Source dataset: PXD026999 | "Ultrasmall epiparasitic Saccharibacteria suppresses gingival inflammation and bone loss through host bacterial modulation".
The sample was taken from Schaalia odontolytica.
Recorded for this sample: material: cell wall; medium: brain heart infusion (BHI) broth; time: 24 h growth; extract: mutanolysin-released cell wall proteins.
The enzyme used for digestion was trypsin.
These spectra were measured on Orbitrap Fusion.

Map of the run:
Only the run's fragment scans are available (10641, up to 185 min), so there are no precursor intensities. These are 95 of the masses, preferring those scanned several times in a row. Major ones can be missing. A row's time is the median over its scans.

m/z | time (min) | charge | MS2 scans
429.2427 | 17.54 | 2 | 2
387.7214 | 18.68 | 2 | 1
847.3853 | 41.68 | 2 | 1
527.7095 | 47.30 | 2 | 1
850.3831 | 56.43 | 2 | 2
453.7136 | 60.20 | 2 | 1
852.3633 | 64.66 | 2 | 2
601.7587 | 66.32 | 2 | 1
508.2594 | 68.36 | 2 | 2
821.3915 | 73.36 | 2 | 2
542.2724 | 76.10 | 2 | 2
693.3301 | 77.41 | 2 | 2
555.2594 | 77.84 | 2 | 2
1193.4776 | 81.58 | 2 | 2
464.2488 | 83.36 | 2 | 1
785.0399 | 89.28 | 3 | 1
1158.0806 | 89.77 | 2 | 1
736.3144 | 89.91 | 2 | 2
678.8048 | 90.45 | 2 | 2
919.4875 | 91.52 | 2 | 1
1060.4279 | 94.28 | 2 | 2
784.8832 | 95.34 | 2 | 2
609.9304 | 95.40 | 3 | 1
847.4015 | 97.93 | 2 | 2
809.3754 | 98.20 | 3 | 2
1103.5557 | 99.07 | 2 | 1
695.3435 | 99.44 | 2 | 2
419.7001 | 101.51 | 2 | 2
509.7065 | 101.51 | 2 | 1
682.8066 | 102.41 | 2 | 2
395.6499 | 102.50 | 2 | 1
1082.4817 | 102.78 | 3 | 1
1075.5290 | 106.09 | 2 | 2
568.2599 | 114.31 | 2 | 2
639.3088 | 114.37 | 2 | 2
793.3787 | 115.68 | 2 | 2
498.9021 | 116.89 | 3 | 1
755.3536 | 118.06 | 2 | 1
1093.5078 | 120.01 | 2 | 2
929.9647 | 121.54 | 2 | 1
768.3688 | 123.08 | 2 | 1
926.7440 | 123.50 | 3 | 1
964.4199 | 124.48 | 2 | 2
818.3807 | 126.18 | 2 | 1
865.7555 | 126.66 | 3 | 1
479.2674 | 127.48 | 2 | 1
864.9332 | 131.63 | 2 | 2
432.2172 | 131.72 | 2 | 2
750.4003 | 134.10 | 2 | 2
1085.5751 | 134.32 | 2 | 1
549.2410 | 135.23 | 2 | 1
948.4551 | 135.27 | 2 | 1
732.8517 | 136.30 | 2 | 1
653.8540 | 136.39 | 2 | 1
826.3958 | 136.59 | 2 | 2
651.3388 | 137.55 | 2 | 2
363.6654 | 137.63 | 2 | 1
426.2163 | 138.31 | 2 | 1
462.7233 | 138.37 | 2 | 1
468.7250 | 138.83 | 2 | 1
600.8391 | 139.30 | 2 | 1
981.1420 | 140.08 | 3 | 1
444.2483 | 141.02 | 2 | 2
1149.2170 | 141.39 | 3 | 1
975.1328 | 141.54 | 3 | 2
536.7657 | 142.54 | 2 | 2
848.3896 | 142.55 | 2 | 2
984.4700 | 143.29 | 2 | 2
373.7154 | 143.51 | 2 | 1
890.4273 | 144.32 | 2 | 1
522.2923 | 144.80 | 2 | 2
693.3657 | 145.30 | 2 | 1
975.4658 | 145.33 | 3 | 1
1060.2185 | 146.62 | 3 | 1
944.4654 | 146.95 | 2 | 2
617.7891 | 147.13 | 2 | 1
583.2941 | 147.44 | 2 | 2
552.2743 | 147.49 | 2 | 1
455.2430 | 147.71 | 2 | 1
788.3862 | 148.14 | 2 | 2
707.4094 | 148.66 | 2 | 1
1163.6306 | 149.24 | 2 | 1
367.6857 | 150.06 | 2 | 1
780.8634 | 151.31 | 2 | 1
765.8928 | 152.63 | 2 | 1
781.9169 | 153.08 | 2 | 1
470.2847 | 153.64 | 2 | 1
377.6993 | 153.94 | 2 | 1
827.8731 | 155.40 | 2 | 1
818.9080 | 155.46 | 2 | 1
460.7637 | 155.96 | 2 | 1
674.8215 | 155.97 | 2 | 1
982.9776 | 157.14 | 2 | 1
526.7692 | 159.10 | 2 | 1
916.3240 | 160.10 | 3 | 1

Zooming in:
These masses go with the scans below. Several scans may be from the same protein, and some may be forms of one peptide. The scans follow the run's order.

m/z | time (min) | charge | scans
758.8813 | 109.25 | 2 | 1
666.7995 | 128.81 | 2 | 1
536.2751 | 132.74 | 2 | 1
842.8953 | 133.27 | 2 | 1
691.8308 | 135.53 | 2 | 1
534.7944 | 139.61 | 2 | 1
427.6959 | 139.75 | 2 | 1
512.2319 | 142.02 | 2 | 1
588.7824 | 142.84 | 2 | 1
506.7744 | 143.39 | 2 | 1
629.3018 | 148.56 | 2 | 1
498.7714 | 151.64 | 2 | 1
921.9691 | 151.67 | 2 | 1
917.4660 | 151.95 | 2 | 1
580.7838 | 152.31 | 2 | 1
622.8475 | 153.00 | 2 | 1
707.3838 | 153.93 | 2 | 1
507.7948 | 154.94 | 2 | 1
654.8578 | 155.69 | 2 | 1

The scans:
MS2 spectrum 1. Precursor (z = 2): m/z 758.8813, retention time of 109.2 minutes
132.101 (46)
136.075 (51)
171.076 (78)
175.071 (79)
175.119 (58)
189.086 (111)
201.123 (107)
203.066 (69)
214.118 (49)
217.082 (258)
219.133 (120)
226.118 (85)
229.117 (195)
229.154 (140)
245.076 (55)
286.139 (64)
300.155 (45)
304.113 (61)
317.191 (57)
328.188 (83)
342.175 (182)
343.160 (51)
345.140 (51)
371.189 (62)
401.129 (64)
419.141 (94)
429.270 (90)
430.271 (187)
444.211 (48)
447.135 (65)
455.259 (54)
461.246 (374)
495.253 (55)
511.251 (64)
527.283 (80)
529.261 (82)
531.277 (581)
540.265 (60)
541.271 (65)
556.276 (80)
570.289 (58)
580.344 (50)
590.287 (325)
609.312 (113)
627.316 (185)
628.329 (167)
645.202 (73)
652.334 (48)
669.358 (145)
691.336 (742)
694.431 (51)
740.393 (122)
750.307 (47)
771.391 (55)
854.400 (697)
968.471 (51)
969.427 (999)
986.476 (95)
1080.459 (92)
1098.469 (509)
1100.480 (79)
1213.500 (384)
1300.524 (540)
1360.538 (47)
Shortlist: {"VEVGLSGESQPGASSL": "85%"}
From: Beta sliding clamp (FOC40_01175, A0A857A6N0)
Peaks accounted for: 132.10 y1 | 219.13 y2 | 531.28 y6 | 229.12 b2 | 328.19 b3 | 771.39 b8 | 986.48 b10 | 968.47 b10-H2O | 201.12 a2

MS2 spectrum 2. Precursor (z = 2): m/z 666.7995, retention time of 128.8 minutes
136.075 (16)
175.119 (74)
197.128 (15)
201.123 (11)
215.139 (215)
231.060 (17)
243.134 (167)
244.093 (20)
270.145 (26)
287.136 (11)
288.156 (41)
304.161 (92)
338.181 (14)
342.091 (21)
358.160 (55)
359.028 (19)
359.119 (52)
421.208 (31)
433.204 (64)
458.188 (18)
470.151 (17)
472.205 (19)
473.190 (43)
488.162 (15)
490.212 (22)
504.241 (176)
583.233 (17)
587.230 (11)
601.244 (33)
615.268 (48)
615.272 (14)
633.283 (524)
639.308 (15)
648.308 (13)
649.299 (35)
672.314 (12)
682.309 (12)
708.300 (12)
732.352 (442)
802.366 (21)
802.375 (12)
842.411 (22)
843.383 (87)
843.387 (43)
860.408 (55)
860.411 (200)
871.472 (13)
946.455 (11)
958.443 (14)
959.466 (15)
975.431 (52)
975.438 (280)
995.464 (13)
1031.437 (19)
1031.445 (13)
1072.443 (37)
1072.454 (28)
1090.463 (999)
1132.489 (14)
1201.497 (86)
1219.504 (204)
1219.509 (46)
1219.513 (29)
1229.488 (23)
Shortlist: {"LEDDQVEAEER": "99%"}
From: CT398-like coiled coil hairpin domain-containing protein (APY09_07290, A0A0V8RTD4)
Peaks accounted for: 175.12 y1 | 304.16 y2 | 433.20 y3 | 504.24 y4 | 633.28 y5 | 732.35 y6 | 860.41 y7 | 975.44 y8 | 1090.46 y9 | 1219.51 y10 | 243.13 b2 | 358.16 b3 | 473.19 b4 | 601.24 b5 | 287.14 y2-NH3 | 615.27 y5-H2O | 843.38 y7-NH3 | 1072.45 y9-H2O | 1201.50 y10-H2O | 583.23 b5-H2O | 682.31 b6-H2O | 215.14 a2 | 231.06 internal DD | 244.09 internal DQ | 359.12 internal DDQ | 458.19 internal DDQV | 472.21 internal DQVE | 488.16 internal EDDQ

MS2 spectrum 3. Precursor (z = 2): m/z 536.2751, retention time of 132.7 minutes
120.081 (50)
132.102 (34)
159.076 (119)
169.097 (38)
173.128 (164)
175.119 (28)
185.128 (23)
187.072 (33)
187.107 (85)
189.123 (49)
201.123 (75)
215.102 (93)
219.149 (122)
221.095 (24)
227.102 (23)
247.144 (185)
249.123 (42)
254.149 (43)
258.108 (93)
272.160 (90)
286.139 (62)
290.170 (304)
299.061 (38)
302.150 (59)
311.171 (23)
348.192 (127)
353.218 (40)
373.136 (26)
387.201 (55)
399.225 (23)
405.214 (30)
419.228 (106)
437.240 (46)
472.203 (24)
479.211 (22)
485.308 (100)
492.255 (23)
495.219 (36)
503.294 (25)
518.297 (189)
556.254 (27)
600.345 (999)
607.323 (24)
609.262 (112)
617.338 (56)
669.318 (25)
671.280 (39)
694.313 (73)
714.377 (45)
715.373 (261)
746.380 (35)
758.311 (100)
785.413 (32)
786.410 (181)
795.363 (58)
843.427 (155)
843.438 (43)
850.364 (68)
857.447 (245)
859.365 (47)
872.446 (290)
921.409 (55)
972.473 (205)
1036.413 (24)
Shortlist: {"VDAADPAASVR": "99%"}
From: Molybdenum cofactor biosynthesis protein MoaD (APY09_03655, A0A0V8RZR2)
Peaks accounted for: 175.12 y1 | 503.29 y5 | 600.35 y6 | 715.37 y7 | 786.41 y8 | 857.45 y9 | 972.47 y10 | 215.10 b2 | 286.14 b3 | 472.20 b5 | 187.11 a2 | 258.11 internal DAA | 373.14 internal DAAD

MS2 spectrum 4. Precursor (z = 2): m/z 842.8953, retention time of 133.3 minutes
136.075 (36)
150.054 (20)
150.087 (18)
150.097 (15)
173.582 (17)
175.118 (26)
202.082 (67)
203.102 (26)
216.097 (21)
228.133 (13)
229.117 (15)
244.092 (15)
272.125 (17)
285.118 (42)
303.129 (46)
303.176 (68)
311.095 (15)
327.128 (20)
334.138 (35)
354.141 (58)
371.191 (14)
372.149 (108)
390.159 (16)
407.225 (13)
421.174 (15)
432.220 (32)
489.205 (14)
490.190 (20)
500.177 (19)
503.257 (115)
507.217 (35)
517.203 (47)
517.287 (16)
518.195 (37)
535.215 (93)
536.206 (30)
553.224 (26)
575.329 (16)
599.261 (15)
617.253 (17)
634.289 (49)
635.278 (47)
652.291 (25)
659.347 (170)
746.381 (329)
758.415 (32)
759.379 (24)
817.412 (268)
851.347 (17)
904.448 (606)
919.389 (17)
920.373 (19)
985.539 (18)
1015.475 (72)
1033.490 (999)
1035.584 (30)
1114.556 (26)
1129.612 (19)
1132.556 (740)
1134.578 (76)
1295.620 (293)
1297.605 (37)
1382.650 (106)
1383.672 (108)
Shortlist: {"SNTSYVESASGVAEGAR": "99%"}
From: Permease (APY09_01215, A0A0V8RY61)
Peaks accounted for: 175.12 y1 | 303.18 y3 | 432.22 y4 | 503.26 y5 | 659.35 y7 | 746.38 y8 | 817.41 y9 | 904.45 y10 | 1033.49 y11 | 1132.56 y12 | 1295.62 y13 | 1382.65 y14 | 202.08 b2 | 303.13 b3 | 390.16 b4 | 553.22 b5 | 652.29 b6 | 1015.48 y11-H2O | 1114.56 y12-H2O | 285.12 b3-H2O | 372.15 b4-H2O | 535.22 b5-H2O | 634.29 b6-H2O | 851.35 b8-NH3 | 216.10 internal NT | 228.13 internal GVA | 229.12 internal VE | 136.08 imm. Y

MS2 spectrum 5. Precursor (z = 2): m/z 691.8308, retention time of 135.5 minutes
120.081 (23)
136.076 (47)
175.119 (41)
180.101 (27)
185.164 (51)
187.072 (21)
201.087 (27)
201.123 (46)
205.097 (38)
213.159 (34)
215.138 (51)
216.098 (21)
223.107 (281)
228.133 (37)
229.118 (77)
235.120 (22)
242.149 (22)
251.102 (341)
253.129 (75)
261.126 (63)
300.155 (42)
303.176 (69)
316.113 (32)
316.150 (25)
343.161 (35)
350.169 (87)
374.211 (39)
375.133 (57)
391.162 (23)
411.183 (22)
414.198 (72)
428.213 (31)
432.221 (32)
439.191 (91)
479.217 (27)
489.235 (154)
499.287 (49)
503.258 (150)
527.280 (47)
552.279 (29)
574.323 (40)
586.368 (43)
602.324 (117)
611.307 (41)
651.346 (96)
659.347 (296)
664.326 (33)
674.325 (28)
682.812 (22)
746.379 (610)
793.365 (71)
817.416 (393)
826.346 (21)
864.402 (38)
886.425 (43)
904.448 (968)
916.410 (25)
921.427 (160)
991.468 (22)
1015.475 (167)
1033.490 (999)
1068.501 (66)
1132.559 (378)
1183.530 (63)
Compared with scan 4, the neutral mass is about 302.13 Da lighter. Recurring here: that scan's y4, y5, y7, y8, y9, y10, y11 and y12. Shifted by that mass: that scan's b5 to 251.10 (b2 here), b6 to 350.17 (b3 here).
Shortlist: {"SYVESASGVAEGAR": "99%"}
From: Permease (APY09_01215, A0A0V8RY61)
Peaks accounted for: 175.12 y1 | 303.18 y3 | 432.22 y4 | 503.26 y5 | 602.32 y6 | 659.35 y7 | 746.38 y8 | 817.42 y9 | 904.45 y10 | 1033.49 y11 | 1132.56 y12 | 251.10 b2 | 350.17 b3 | 479.22 b4 | 1015.48 y11-H2O | 223.11 a2 | 187.07 internal EG | 201.09 internal AE | 201.12 internal VE-CO | 216.10 internal ASG | 228.13 internal GVA | 229.12 internal VE | 300.16 internal VAE | 316.15 internal VES | 136.08 imm. Y

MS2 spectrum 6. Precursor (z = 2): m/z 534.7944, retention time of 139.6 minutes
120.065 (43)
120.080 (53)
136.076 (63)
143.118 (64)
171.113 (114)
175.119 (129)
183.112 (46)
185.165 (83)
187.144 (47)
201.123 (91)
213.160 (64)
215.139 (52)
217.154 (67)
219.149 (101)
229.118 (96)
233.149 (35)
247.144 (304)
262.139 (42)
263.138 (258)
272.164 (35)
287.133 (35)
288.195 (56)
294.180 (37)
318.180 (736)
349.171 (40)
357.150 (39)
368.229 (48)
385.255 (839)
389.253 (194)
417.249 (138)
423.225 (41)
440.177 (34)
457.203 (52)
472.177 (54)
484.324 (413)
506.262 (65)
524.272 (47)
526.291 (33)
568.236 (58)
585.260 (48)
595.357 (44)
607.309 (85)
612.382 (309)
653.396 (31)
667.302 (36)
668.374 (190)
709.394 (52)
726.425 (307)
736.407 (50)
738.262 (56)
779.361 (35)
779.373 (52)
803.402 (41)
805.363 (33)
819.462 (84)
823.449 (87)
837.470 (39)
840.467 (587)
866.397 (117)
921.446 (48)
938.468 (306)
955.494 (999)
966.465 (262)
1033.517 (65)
Shortlist: {"IDNNQVPLR": "50%", "IDNNQVPIR": "50%"}
Mass alone cannot separate the I and L versions.
From: CT398-like coiled coil hairpin domain-containing protein (APY09_07290, A0A0V8RTD4)
Peaks accounted for under the best match: 175.12 y1 | 385.26 y3 | 484.32 y4 | 612.38 y5 | 726.43 y6 | 840.47 y7 | 955.49 y8 | 229.12 b2 | 457.20 b4 | 585.26 b5 | 368.23 y3-NH3 | 595.36 y5-NH3 | 709.39 y6-NH3 | 823.45 y7-NH3 | 938.47 y8-NH3 | 440.18 b4-NH3 | 568.24 b5-NH3 | 667.30 b6-NH3 | 201.12 a2 | 357.15 internal NNQ | 472.18 internal DNNQ

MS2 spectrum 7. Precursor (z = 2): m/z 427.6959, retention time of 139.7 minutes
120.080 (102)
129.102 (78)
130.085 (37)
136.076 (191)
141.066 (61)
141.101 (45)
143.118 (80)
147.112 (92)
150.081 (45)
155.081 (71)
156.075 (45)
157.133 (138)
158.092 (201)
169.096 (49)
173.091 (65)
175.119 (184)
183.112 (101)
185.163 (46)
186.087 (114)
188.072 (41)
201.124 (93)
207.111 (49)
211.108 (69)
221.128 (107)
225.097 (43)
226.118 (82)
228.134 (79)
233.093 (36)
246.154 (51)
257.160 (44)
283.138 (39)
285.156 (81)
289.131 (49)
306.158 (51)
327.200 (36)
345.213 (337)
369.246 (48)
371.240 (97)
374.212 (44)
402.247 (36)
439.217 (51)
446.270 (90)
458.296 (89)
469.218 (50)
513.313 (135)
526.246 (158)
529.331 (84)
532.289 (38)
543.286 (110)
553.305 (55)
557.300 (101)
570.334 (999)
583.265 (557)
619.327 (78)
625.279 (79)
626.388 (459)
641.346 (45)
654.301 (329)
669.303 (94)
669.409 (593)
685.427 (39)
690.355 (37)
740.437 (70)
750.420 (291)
Shortlist: {"EAAGGYMR": "99%"}
From: Molybdenum cofactor biosynthesis protein MoaD (APY09_03655, A0A0V8RZR2)
Peaks accounted for: 175.12 y1 | 306.16 y2 | 469.22 y3 | 526.25 y4 | 583.27 y5 | 654.30 y6 | 158.09 y1-NH3 | 289.13 y2-NH3 | 173.09 a2 | 186.09 internal AGG | 136.08 imm. Y

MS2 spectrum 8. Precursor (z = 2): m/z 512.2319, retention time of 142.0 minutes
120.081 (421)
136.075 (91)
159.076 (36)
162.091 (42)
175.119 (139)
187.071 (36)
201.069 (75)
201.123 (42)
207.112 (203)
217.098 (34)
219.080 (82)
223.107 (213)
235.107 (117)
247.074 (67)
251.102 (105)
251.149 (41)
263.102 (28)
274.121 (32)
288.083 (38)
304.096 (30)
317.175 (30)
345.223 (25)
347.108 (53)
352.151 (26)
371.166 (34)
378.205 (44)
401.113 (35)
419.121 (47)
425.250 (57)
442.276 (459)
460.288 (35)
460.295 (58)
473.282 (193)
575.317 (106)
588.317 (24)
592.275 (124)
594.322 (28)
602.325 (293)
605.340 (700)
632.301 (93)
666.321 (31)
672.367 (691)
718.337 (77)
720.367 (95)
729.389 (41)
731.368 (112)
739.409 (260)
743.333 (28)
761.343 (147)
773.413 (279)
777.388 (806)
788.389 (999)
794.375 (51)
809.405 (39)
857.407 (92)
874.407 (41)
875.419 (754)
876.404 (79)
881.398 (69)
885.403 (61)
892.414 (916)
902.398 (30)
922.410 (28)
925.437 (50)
Shortlist: {"MDGDYPAVR": "99%"}
From: Beta sliding clamp (FOC40_01175, A0A857A6N0)
Peaks accounted for: 175.12 y1 | 345.22 y3 | 442.28 y4 | 605.34 y5 | 720.37 y6 | 777.39 y7 | 892.41 y8 | 247.07 b2 | 304.10 b3 | 419.12 b4 | 425.25 y4-NH3 | 588.32 y5-NH3 | 874.41 y8-H2O | 401.11 b4-H2O | 219.08 a2 | 288.08 internal DGD | 136.08 imm. Y

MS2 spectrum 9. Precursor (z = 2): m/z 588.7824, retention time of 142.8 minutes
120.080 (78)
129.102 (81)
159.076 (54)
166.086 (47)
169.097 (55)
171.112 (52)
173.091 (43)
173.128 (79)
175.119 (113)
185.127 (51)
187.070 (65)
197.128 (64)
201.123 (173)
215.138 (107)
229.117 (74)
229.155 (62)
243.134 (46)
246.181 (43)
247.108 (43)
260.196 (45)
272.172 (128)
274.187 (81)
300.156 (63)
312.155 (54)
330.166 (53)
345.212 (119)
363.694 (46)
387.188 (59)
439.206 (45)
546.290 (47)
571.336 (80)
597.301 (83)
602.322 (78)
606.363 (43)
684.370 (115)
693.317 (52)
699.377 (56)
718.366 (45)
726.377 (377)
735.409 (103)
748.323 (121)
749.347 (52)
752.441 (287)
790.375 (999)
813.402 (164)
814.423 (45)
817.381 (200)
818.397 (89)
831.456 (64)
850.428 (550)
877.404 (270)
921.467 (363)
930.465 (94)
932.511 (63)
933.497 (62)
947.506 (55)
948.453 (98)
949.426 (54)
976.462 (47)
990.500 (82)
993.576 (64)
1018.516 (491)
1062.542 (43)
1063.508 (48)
Shortlist: {"ADLSPM[Oxidation]ELER": "99%"}
From: CT398-like coiled coil hairpin domain-containing protein (APY09_07290, A0A0V8RTD4)
Peaks accounted for: 175.12 y1 | 546.29 y4 | 693.32 y5 | 790.38 y6 | 877.40 y7 | 439.21 y7++ | 990.50 y8 | 187.07 b2 | 300.16 b3 | 387.19 b4 | 726.38 y6-CH4SO | 159.08 a2

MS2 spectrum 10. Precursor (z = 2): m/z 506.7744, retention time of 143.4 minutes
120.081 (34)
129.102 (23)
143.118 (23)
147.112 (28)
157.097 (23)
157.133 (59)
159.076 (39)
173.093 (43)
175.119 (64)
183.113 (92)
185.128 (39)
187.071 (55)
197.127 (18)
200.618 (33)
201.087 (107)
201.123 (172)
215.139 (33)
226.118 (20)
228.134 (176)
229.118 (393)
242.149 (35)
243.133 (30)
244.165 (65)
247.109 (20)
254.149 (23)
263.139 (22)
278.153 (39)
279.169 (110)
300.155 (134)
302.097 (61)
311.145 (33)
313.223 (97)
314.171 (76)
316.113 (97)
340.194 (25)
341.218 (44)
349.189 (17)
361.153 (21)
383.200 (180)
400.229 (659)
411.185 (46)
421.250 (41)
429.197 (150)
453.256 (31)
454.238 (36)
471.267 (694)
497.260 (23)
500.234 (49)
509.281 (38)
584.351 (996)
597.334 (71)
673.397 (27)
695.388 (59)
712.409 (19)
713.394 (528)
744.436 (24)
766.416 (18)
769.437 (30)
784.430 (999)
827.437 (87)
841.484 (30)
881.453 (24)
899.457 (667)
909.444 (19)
Shortlist: {"LDAELAPGAR": "99%"}
From: Molybdenum cofactor biosynthesis protein MoaD (APY09_03655, A0A0V8RZR2)
Peaks accounted for: 175.12 y1 | 400.23 y4 | 471.27 y5 | 584.35 y6 | 713.39 y7 | 784.43 y8 | 899.46 y9 | 229.12 b2 | 300.16 b3 | 429.20 b4 | 383.20 y4-NH3 | 454.24 y5-NH3 | 695.39 y7-H2O | 766.42 y8-H2O | 881.45 y9-H2O | 411.19 b4-H2O | 201.12 a2 | 157.13 internal LA-CO | 159.08 internal DA-CO | 173.09 internal AE-CO | 185.13 internal LA | 187.07 internal DA | 201.09 internal AE | 215.14 internal EL-CO | 226.12 internal APG | 243.13 internal EL | 314.17 internal AEL | 316.11 internal DAE

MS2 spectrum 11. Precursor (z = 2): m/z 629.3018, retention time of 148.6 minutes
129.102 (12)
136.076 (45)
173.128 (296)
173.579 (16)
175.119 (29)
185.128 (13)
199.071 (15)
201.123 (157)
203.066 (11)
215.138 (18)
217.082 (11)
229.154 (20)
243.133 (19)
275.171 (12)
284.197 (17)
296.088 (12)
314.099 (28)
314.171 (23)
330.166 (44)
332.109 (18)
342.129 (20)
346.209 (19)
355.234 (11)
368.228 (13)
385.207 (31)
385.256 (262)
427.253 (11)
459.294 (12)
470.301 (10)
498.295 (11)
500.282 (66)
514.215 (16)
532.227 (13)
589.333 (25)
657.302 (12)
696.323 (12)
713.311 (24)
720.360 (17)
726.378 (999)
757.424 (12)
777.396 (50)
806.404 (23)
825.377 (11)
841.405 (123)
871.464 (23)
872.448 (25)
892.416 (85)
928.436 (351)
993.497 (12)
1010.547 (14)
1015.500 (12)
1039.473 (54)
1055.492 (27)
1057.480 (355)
Shortlist: {"SLESDPEDPLR": "99%"}
From: Molybdenum cofactor biosynthesis protein MoaD (APY09_03655, A0A0V8RZR2)
Peaks accounted for: 175.12 y1 | 385.26 y3 | 500.28 y4 | 726.38 y6 | 841.41 y7 | 928.44 y8 | 1057.48 y9 | 201.12 b2 | 330.17 b3 | 532.23 b5 | 368.23 y3-NH3 | 1039.47 y9-H2O | 514.22 b5-H2O | 173.13 a2 | 199.07 internal ES-H2O | 203.07 internal SD | 215.14 internal LE-CO | 217.08 internal ES | 243.13 internal LE | 314.10 internal ESD-H2O | 332.11 internal ESD | 342.13 internal DPE

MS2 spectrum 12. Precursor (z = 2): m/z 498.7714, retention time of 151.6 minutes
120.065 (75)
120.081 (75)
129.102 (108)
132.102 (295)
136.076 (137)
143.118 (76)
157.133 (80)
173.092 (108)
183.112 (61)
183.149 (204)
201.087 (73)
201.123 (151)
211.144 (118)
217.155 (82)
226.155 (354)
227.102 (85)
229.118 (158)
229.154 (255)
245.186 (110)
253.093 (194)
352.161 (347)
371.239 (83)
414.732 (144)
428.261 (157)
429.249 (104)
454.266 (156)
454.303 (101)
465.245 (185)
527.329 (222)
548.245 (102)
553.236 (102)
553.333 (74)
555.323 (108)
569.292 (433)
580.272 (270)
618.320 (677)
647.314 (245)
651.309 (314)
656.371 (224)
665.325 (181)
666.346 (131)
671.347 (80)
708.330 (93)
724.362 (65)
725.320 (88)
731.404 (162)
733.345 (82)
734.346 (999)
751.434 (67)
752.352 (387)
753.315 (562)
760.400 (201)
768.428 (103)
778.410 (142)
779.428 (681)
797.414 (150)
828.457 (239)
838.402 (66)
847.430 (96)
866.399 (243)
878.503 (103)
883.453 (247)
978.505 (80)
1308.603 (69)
Shortlist: {"LDEANPKPL": "80%"}
From: Molybdenum cofactor biosynthesis protein MoaD (APY09_03655, A0A0V8RZR2), if the peptide is right
Peaks accounted for: 132.10 y1 | 229.15 y2 | 454.30 y4 | 768.43 y7 | 883.45 y8 | 229.12 b2 | 211.14 y2-H2O | 847.43 b8-H2O | 201.12 a2

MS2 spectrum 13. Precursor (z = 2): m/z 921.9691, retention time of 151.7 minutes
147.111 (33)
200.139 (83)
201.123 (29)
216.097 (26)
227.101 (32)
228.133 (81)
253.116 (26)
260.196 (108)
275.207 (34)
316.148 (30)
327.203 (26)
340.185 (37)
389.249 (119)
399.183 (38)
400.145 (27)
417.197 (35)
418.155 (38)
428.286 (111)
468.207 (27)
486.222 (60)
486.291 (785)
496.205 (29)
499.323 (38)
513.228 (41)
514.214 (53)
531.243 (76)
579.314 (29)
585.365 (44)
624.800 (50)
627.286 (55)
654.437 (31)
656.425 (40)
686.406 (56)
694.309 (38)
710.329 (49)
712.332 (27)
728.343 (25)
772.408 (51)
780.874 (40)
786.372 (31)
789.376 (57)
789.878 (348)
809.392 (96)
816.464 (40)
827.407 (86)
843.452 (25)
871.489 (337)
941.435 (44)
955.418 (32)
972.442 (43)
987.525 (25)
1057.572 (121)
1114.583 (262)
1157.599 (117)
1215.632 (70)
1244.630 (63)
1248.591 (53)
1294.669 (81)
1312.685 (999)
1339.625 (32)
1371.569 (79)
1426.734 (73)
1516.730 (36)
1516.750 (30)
Shortlist: {"ISDTNPTGWGQTVPELK": "99%"}
From: Permease (APY09_01215, A0A0V8RY61)
Peaks accounted for: 147.11 y1 | 260.20 y2 | 486.29 y4 | 585.37 y5 | 686.41 y6 | 871.49 y8 | 1057.57 y9 | 1114.58 y10 | 1215.63 y11 | 1312.69 y12 | 1426.73 y13 | 201.12 b2 | 316.15 b3 | 417.20 b4 | 531.24 b5 | 786.37 b8 | 972.44 b9 | 1294.67 y12-H2O | 399.18 b4-H2O | 513.23 b5-H2O | 514.21 b5-NH3 | 955.42 b9-NH3 | 1339.63 b13-H2O | 216.10 internal TN | 227.10 internal PE | 340.19 internal PEL | 418.16 internal SDTN | 627.29 internal PTGWGQ

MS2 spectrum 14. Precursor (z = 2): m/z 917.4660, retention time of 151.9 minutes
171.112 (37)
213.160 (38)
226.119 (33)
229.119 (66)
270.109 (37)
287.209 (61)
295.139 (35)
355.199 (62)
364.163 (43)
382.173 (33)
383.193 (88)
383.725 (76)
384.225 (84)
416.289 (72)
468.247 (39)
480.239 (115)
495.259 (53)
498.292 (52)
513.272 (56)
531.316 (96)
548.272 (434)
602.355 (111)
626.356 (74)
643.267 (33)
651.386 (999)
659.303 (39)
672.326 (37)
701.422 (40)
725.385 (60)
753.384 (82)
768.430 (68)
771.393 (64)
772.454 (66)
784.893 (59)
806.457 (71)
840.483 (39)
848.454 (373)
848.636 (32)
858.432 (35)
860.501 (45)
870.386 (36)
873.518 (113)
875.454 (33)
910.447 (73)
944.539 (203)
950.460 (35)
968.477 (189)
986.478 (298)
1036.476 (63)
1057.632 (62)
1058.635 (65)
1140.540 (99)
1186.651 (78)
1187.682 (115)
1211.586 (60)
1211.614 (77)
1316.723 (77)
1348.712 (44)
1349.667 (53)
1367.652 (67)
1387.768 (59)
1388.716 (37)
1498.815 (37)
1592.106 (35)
Against scan 1, the neutral mass is about 317.17 Da heavier. The peaks in common include that scan's b2, b8 and b10. Moved by the same mass: that scan's y6 to 848.45 (y9 here).
Shortlist: {"VEVGLSGESQPGASSLIGF": "90%"}
From: Beta sliding clamp (FOC40_01175, A0A857A6N0)
Peaks accounted for: 848.45 y9 | 229.12 b2 | 498.29 b5 | 771.39 b8 | 858.43 b9 | 986.48 b10 | 1140.54 b12 | 1211.59 b13 | 753.38 b8-H2O | 968.48 b10-H2O | 1367.65 b15-H2O | 226.12 internal PGA

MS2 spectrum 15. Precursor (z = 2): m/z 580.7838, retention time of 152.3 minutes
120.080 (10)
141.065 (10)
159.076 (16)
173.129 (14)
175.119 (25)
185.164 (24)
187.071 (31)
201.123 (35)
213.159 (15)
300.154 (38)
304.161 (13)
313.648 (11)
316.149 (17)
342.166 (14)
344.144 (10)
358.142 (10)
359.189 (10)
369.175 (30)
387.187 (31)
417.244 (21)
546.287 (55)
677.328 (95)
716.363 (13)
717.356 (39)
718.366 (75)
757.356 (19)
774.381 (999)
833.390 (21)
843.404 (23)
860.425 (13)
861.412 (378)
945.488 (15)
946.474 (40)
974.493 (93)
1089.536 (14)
Relative to scan 9, the neutral mass is about 16.00 Da lighter. Shared peaks include that scan's b2, b3, b4, y1 and y4. Shifted by that mass: that scan's y5 to 677.33, y6 to 774.38, y7 to 861.41, y8 to 974.49.
Shortlist: {"ADLSPMELER": "99%"}
From: CT398-like coiled coil hairpin domain-containing protein (APY09_07290, A0A0V8RTD4)
Peaks accounted for: 175.12 y1 | 304.16 y2 | 417.24 y3 | 546.29 y4 | 677.33 y5 | 774.38 y6 | 861.41 y7 | 974.49 y8 | 187.07 b2 | 300.15 b3 | 387.19 b4 | 757.36 y6-NH3 | 843.40 y7-H2O | 369.18 b4-H2O | 159.08 a2 | 173.13 internal LS-CO | 201.12 internal LS | 316.15 internal DLS | 358.14 internal PME

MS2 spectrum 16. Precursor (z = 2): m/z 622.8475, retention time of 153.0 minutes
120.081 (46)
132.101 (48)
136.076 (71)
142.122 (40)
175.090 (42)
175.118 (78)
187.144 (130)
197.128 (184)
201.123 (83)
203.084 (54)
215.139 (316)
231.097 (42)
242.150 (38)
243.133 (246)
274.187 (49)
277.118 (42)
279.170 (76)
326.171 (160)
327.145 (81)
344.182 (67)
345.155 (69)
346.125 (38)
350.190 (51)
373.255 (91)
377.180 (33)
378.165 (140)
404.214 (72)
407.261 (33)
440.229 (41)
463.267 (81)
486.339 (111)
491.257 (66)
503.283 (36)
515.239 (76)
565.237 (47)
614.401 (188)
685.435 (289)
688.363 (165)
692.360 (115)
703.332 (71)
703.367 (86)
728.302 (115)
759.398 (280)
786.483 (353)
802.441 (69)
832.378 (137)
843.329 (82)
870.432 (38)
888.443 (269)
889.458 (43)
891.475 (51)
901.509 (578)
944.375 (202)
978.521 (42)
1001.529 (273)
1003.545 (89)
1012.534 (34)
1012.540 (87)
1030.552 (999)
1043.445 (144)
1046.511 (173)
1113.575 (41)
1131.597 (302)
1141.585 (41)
Shortlist: {"LTEDTAQIVVR": "99%"}
From: CT398-like coiled coil hairpin domain-containing protein (APY09_07290, A0A0V8RTD4)
Peaks accounted for: 175.12 y1 | 274.19 y2 | 373.26 y3 | 486.34 y4 | 614.40 y5 | 685.44 y6 | 786.48 y7 | 901.51 y8 | 1030.55 y9 | 1131.60 y10 | 215.14 b2 | 344.18 b3 | 1012.54 y9-H2O | 197.13 b2-H2O | 326.17 b3-H2O | 187.14 a2 | 231.10 internal TE | 242.15 internal QI | 346.13 internal TED

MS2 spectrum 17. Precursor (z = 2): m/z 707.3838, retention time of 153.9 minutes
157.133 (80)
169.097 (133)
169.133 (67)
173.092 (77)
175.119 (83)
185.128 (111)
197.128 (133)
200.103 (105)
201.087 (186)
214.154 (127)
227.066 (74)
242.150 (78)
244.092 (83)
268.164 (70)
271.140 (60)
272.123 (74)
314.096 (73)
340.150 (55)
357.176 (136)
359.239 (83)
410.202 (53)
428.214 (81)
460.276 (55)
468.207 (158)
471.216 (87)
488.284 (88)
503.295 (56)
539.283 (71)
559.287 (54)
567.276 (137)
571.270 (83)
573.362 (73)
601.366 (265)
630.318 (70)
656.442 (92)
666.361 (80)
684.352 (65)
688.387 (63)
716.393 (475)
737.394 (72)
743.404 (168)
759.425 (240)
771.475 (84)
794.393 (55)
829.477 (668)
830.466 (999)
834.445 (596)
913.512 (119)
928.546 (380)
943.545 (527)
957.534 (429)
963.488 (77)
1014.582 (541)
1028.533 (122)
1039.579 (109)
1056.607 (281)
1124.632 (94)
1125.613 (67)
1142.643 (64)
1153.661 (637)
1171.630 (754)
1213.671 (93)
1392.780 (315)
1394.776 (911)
Shortlist: {"AEAQAIAADIEALK": "99%"}
From: CT398-like coiled coil hairpin domain-containing protein (APY09_07290, A0A0V8RTD4)
Peaks accounted for: 460.28 y4 | 573.36 y5 | 688.39 y6 | 759.43 y7 | 830.47 y8 | 943.55 y9 | 1014.58 y10 | 1142.64 y11 | 1213.67 y12 | 201.09 b2 | 272.12 b3 | 471.22 b5 | 1124.63 y11-H2O | 1125.61 y11-NH3 | 567.28 b6-NH3 | 173.09 a2 | 271.14 internal AQA

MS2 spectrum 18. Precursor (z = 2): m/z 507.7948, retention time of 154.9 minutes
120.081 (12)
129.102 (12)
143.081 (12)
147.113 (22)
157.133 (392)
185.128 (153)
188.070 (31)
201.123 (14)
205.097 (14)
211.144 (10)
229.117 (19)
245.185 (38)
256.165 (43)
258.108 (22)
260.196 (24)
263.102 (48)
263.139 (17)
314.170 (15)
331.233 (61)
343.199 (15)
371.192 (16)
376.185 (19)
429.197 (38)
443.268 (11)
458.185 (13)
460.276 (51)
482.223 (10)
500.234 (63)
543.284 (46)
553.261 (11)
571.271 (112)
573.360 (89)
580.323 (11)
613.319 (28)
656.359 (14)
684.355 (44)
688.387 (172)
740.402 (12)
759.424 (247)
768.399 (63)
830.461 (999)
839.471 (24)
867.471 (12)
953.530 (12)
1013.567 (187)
Compared with scan 17, this peptide measures about 399.18 Da lighter. Recurring here: that scan's y4, y5, y6, y7 and y8.
Shortlist: {"AIAADIEALK": "99%"}
From: CT398-like coiled coil hairpin domain-containing protein (APY09_07290, A0A0V8RTD4)
Peaks accounted for: 147.11 y1 | 260.20 y2 | 331.23 y3 | 460.28 y4 | 573.36 y5 | 688.39 y6 | 759.42 y7 | 830.46 y8 | 185.13 b2 | 256.17 b3 | 684.36 b7 | 129.10 y1-H2O | 157.13 a2 | 656.36 a7 | 143.08 internal AA | 201.12 internal DI-CO | 229.12 internal DI | 258.11 internal AAD | 314.17 internal IEA | 371.19 internal IAAD | 429.20 internal ADIE

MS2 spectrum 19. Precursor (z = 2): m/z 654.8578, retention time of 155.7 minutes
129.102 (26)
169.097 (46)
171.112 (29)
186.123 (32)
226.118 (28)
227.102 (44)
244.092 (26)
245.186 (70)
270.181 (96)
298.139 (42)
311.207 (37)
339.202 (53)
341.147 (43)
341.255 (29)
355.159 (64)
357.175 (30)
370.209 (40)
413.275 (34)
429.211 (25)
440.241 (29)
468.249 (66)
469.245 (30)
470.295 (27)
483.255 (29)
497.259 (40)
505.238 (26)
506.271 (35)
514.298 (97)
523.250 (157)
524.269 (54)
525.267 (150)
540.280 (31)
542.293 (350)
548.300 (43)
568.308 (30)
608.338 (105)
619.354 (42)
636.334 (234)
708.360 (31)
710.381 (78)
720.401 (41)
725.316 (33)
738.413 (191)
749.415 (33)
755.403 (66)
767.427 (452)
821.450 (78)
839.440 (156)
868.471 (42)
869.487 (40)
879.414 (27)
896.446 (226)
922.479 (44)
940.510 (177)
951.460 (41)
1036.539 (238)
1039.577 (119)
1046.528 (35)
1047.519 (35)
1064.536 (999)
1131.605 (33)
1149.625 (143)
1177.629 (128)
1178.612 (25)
Shortlist: {"GKENIPAEGPAIL": "90%"}
From: Glycerol acyltransferase (APY09_07040, A0A0V8RT17)
Peaks accounted for: 245.19 y2 | 413.28 y4 | 470.30 y5 | 767.43 y8 | 186.12 b2 | 429.21 b4 | 542.29 b5 | 710.38 b7 | 896.45 b9 | 497.26 b10++ | 1064.54 b11 | 1177.63 b12 | 749.42 y8-H2O | 169.10 b2-NH3 | 298.14 b3-NH3 | 525.27 b5-NH3 | 879.41 b9-NH3 | 1046.53 b11-H2O | 1047.52 b11-NH3 | 514.30 a5 | 1036.54 a11 | 1149.63 a12 | 226.12 internal GPA | 244.09 internal EN | 339.20 internal GPAI | 355.16 internal PAEG | 357.18 internal ENI | 523.25 internal PAEGPA

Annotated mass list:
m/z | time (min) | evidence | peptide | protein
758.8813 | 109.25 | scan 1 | VEVGLSGESQPGASSL | Beta sliding clamp (A0A857A6N0)
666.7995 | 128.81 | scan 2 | LEDDQVEAEER | CT398-like coiled coil hairpin domain-containing protein (A0A0V8RTD4)
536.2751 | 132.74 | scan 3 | VDAADPAASVR | Molybdenum cofactor biosynthesis protein MoaD (A0A0V8RZR2)
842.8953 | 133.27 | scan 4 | SNTSYVESASGVAEGAR | Permease (A0A0V8RY61)
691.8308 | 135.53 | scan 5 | SYVESASGVAEGAR | Permease (A0A0V8RY61)
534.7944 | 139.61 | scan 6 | IDNNQVPLR (I or L uncertain) | CT398-like coiled coil hairpin domain-containing protein (A0A0V8RTD4)
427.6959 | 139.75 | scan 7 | EAAGGYMR | Molybdenum cofactor biosynthesis protein MoaD (A0A0V8RZR2)
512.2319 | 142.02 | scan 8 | MDGDYPAVR | Beta sliding clamp (A0A857A6N0)
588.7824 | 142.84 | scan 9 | ADLSPM[Oxidation]ELER | CT398-like coiled coil hairpin domain-containing protein (A0A0V8RTD4)
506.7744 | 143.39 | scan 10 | LDAELAPGAR | Molybdenum cofactor biosynthesis protein MoaD (A0A0V8RZR2)
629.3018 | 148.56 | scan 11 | SLESDPEDPLR | Molybdenum cofactor biosynthesis protein MoaD (A0A0V8RZR2)
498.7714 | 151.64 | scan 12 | LDEANPKPL (uncertain) | Molybdenum cofactor biosynthesis protein MoaD (A0A0V8RZR2), if the peptide is right
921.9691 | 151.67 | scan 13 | ISDTNPTGWGQTVPELK | Permease (A0A0V8RY61)
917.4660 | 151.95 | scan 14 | VEVGLSGESQPGASSLIGF | Beta sliding clamp (A0A857A6N0)
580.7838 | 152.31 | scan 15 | ADLSPMELER | CT398-like coiled coil hairpin domain-containing protein (A0A0V8RTD4)
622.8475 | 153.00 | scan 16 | LTEDTAQIVVR | CT398-like coiled coil hairpin domain-containing protein (A0A0V8RTD4)
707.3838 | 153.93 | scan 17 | AEAQAIAADIEALK | CT398-like coiled coil hairpin domain-containing protein (A0A0V8RTD4)
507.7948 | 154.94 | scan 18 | AIAADIEALK | CT398-like coiled coil hairpin domain-containing protein (A0A0V8RTD4)
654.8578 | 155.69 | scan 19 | GKENIPAEGPAIL | Glycerol acyltransferase (A0A0V8RT17)

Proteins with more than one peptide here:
- Scans 1, 8 and 14: 3 peptides of Beta sliding clamp (FOC40_01175, A0A857A6N0). These scans cover residues 212-230 and 242-250 of its 378 residues.
- Scans 2, 6, 9, 15, 16, 17 and 18: 6 peptides of CT398-like coiled coil hairpin domain-containing protein (APY09_07290, A0A0V8RTD4). These scans cover residues 86-94, 113-123, 136-149, 210-219 and 230-240 of its 247 residues.
- Scans 3, 7, 10 and 11: 4 peptides of Molybdenum cofactor biosynthesis protein MoaD (APY09_03655, A0A0V8RZR2). These scans cover residues 112-122, 224-234, 262-269 and 312-321 of its 331 residues. Scan 12 may belong here too.
- Scans 4, 5 and 13: 3 peptides of Permease (APY09_01215, A0A0V8RY61). These scans cover residues 240-256 and 344-360 of its 483 residues.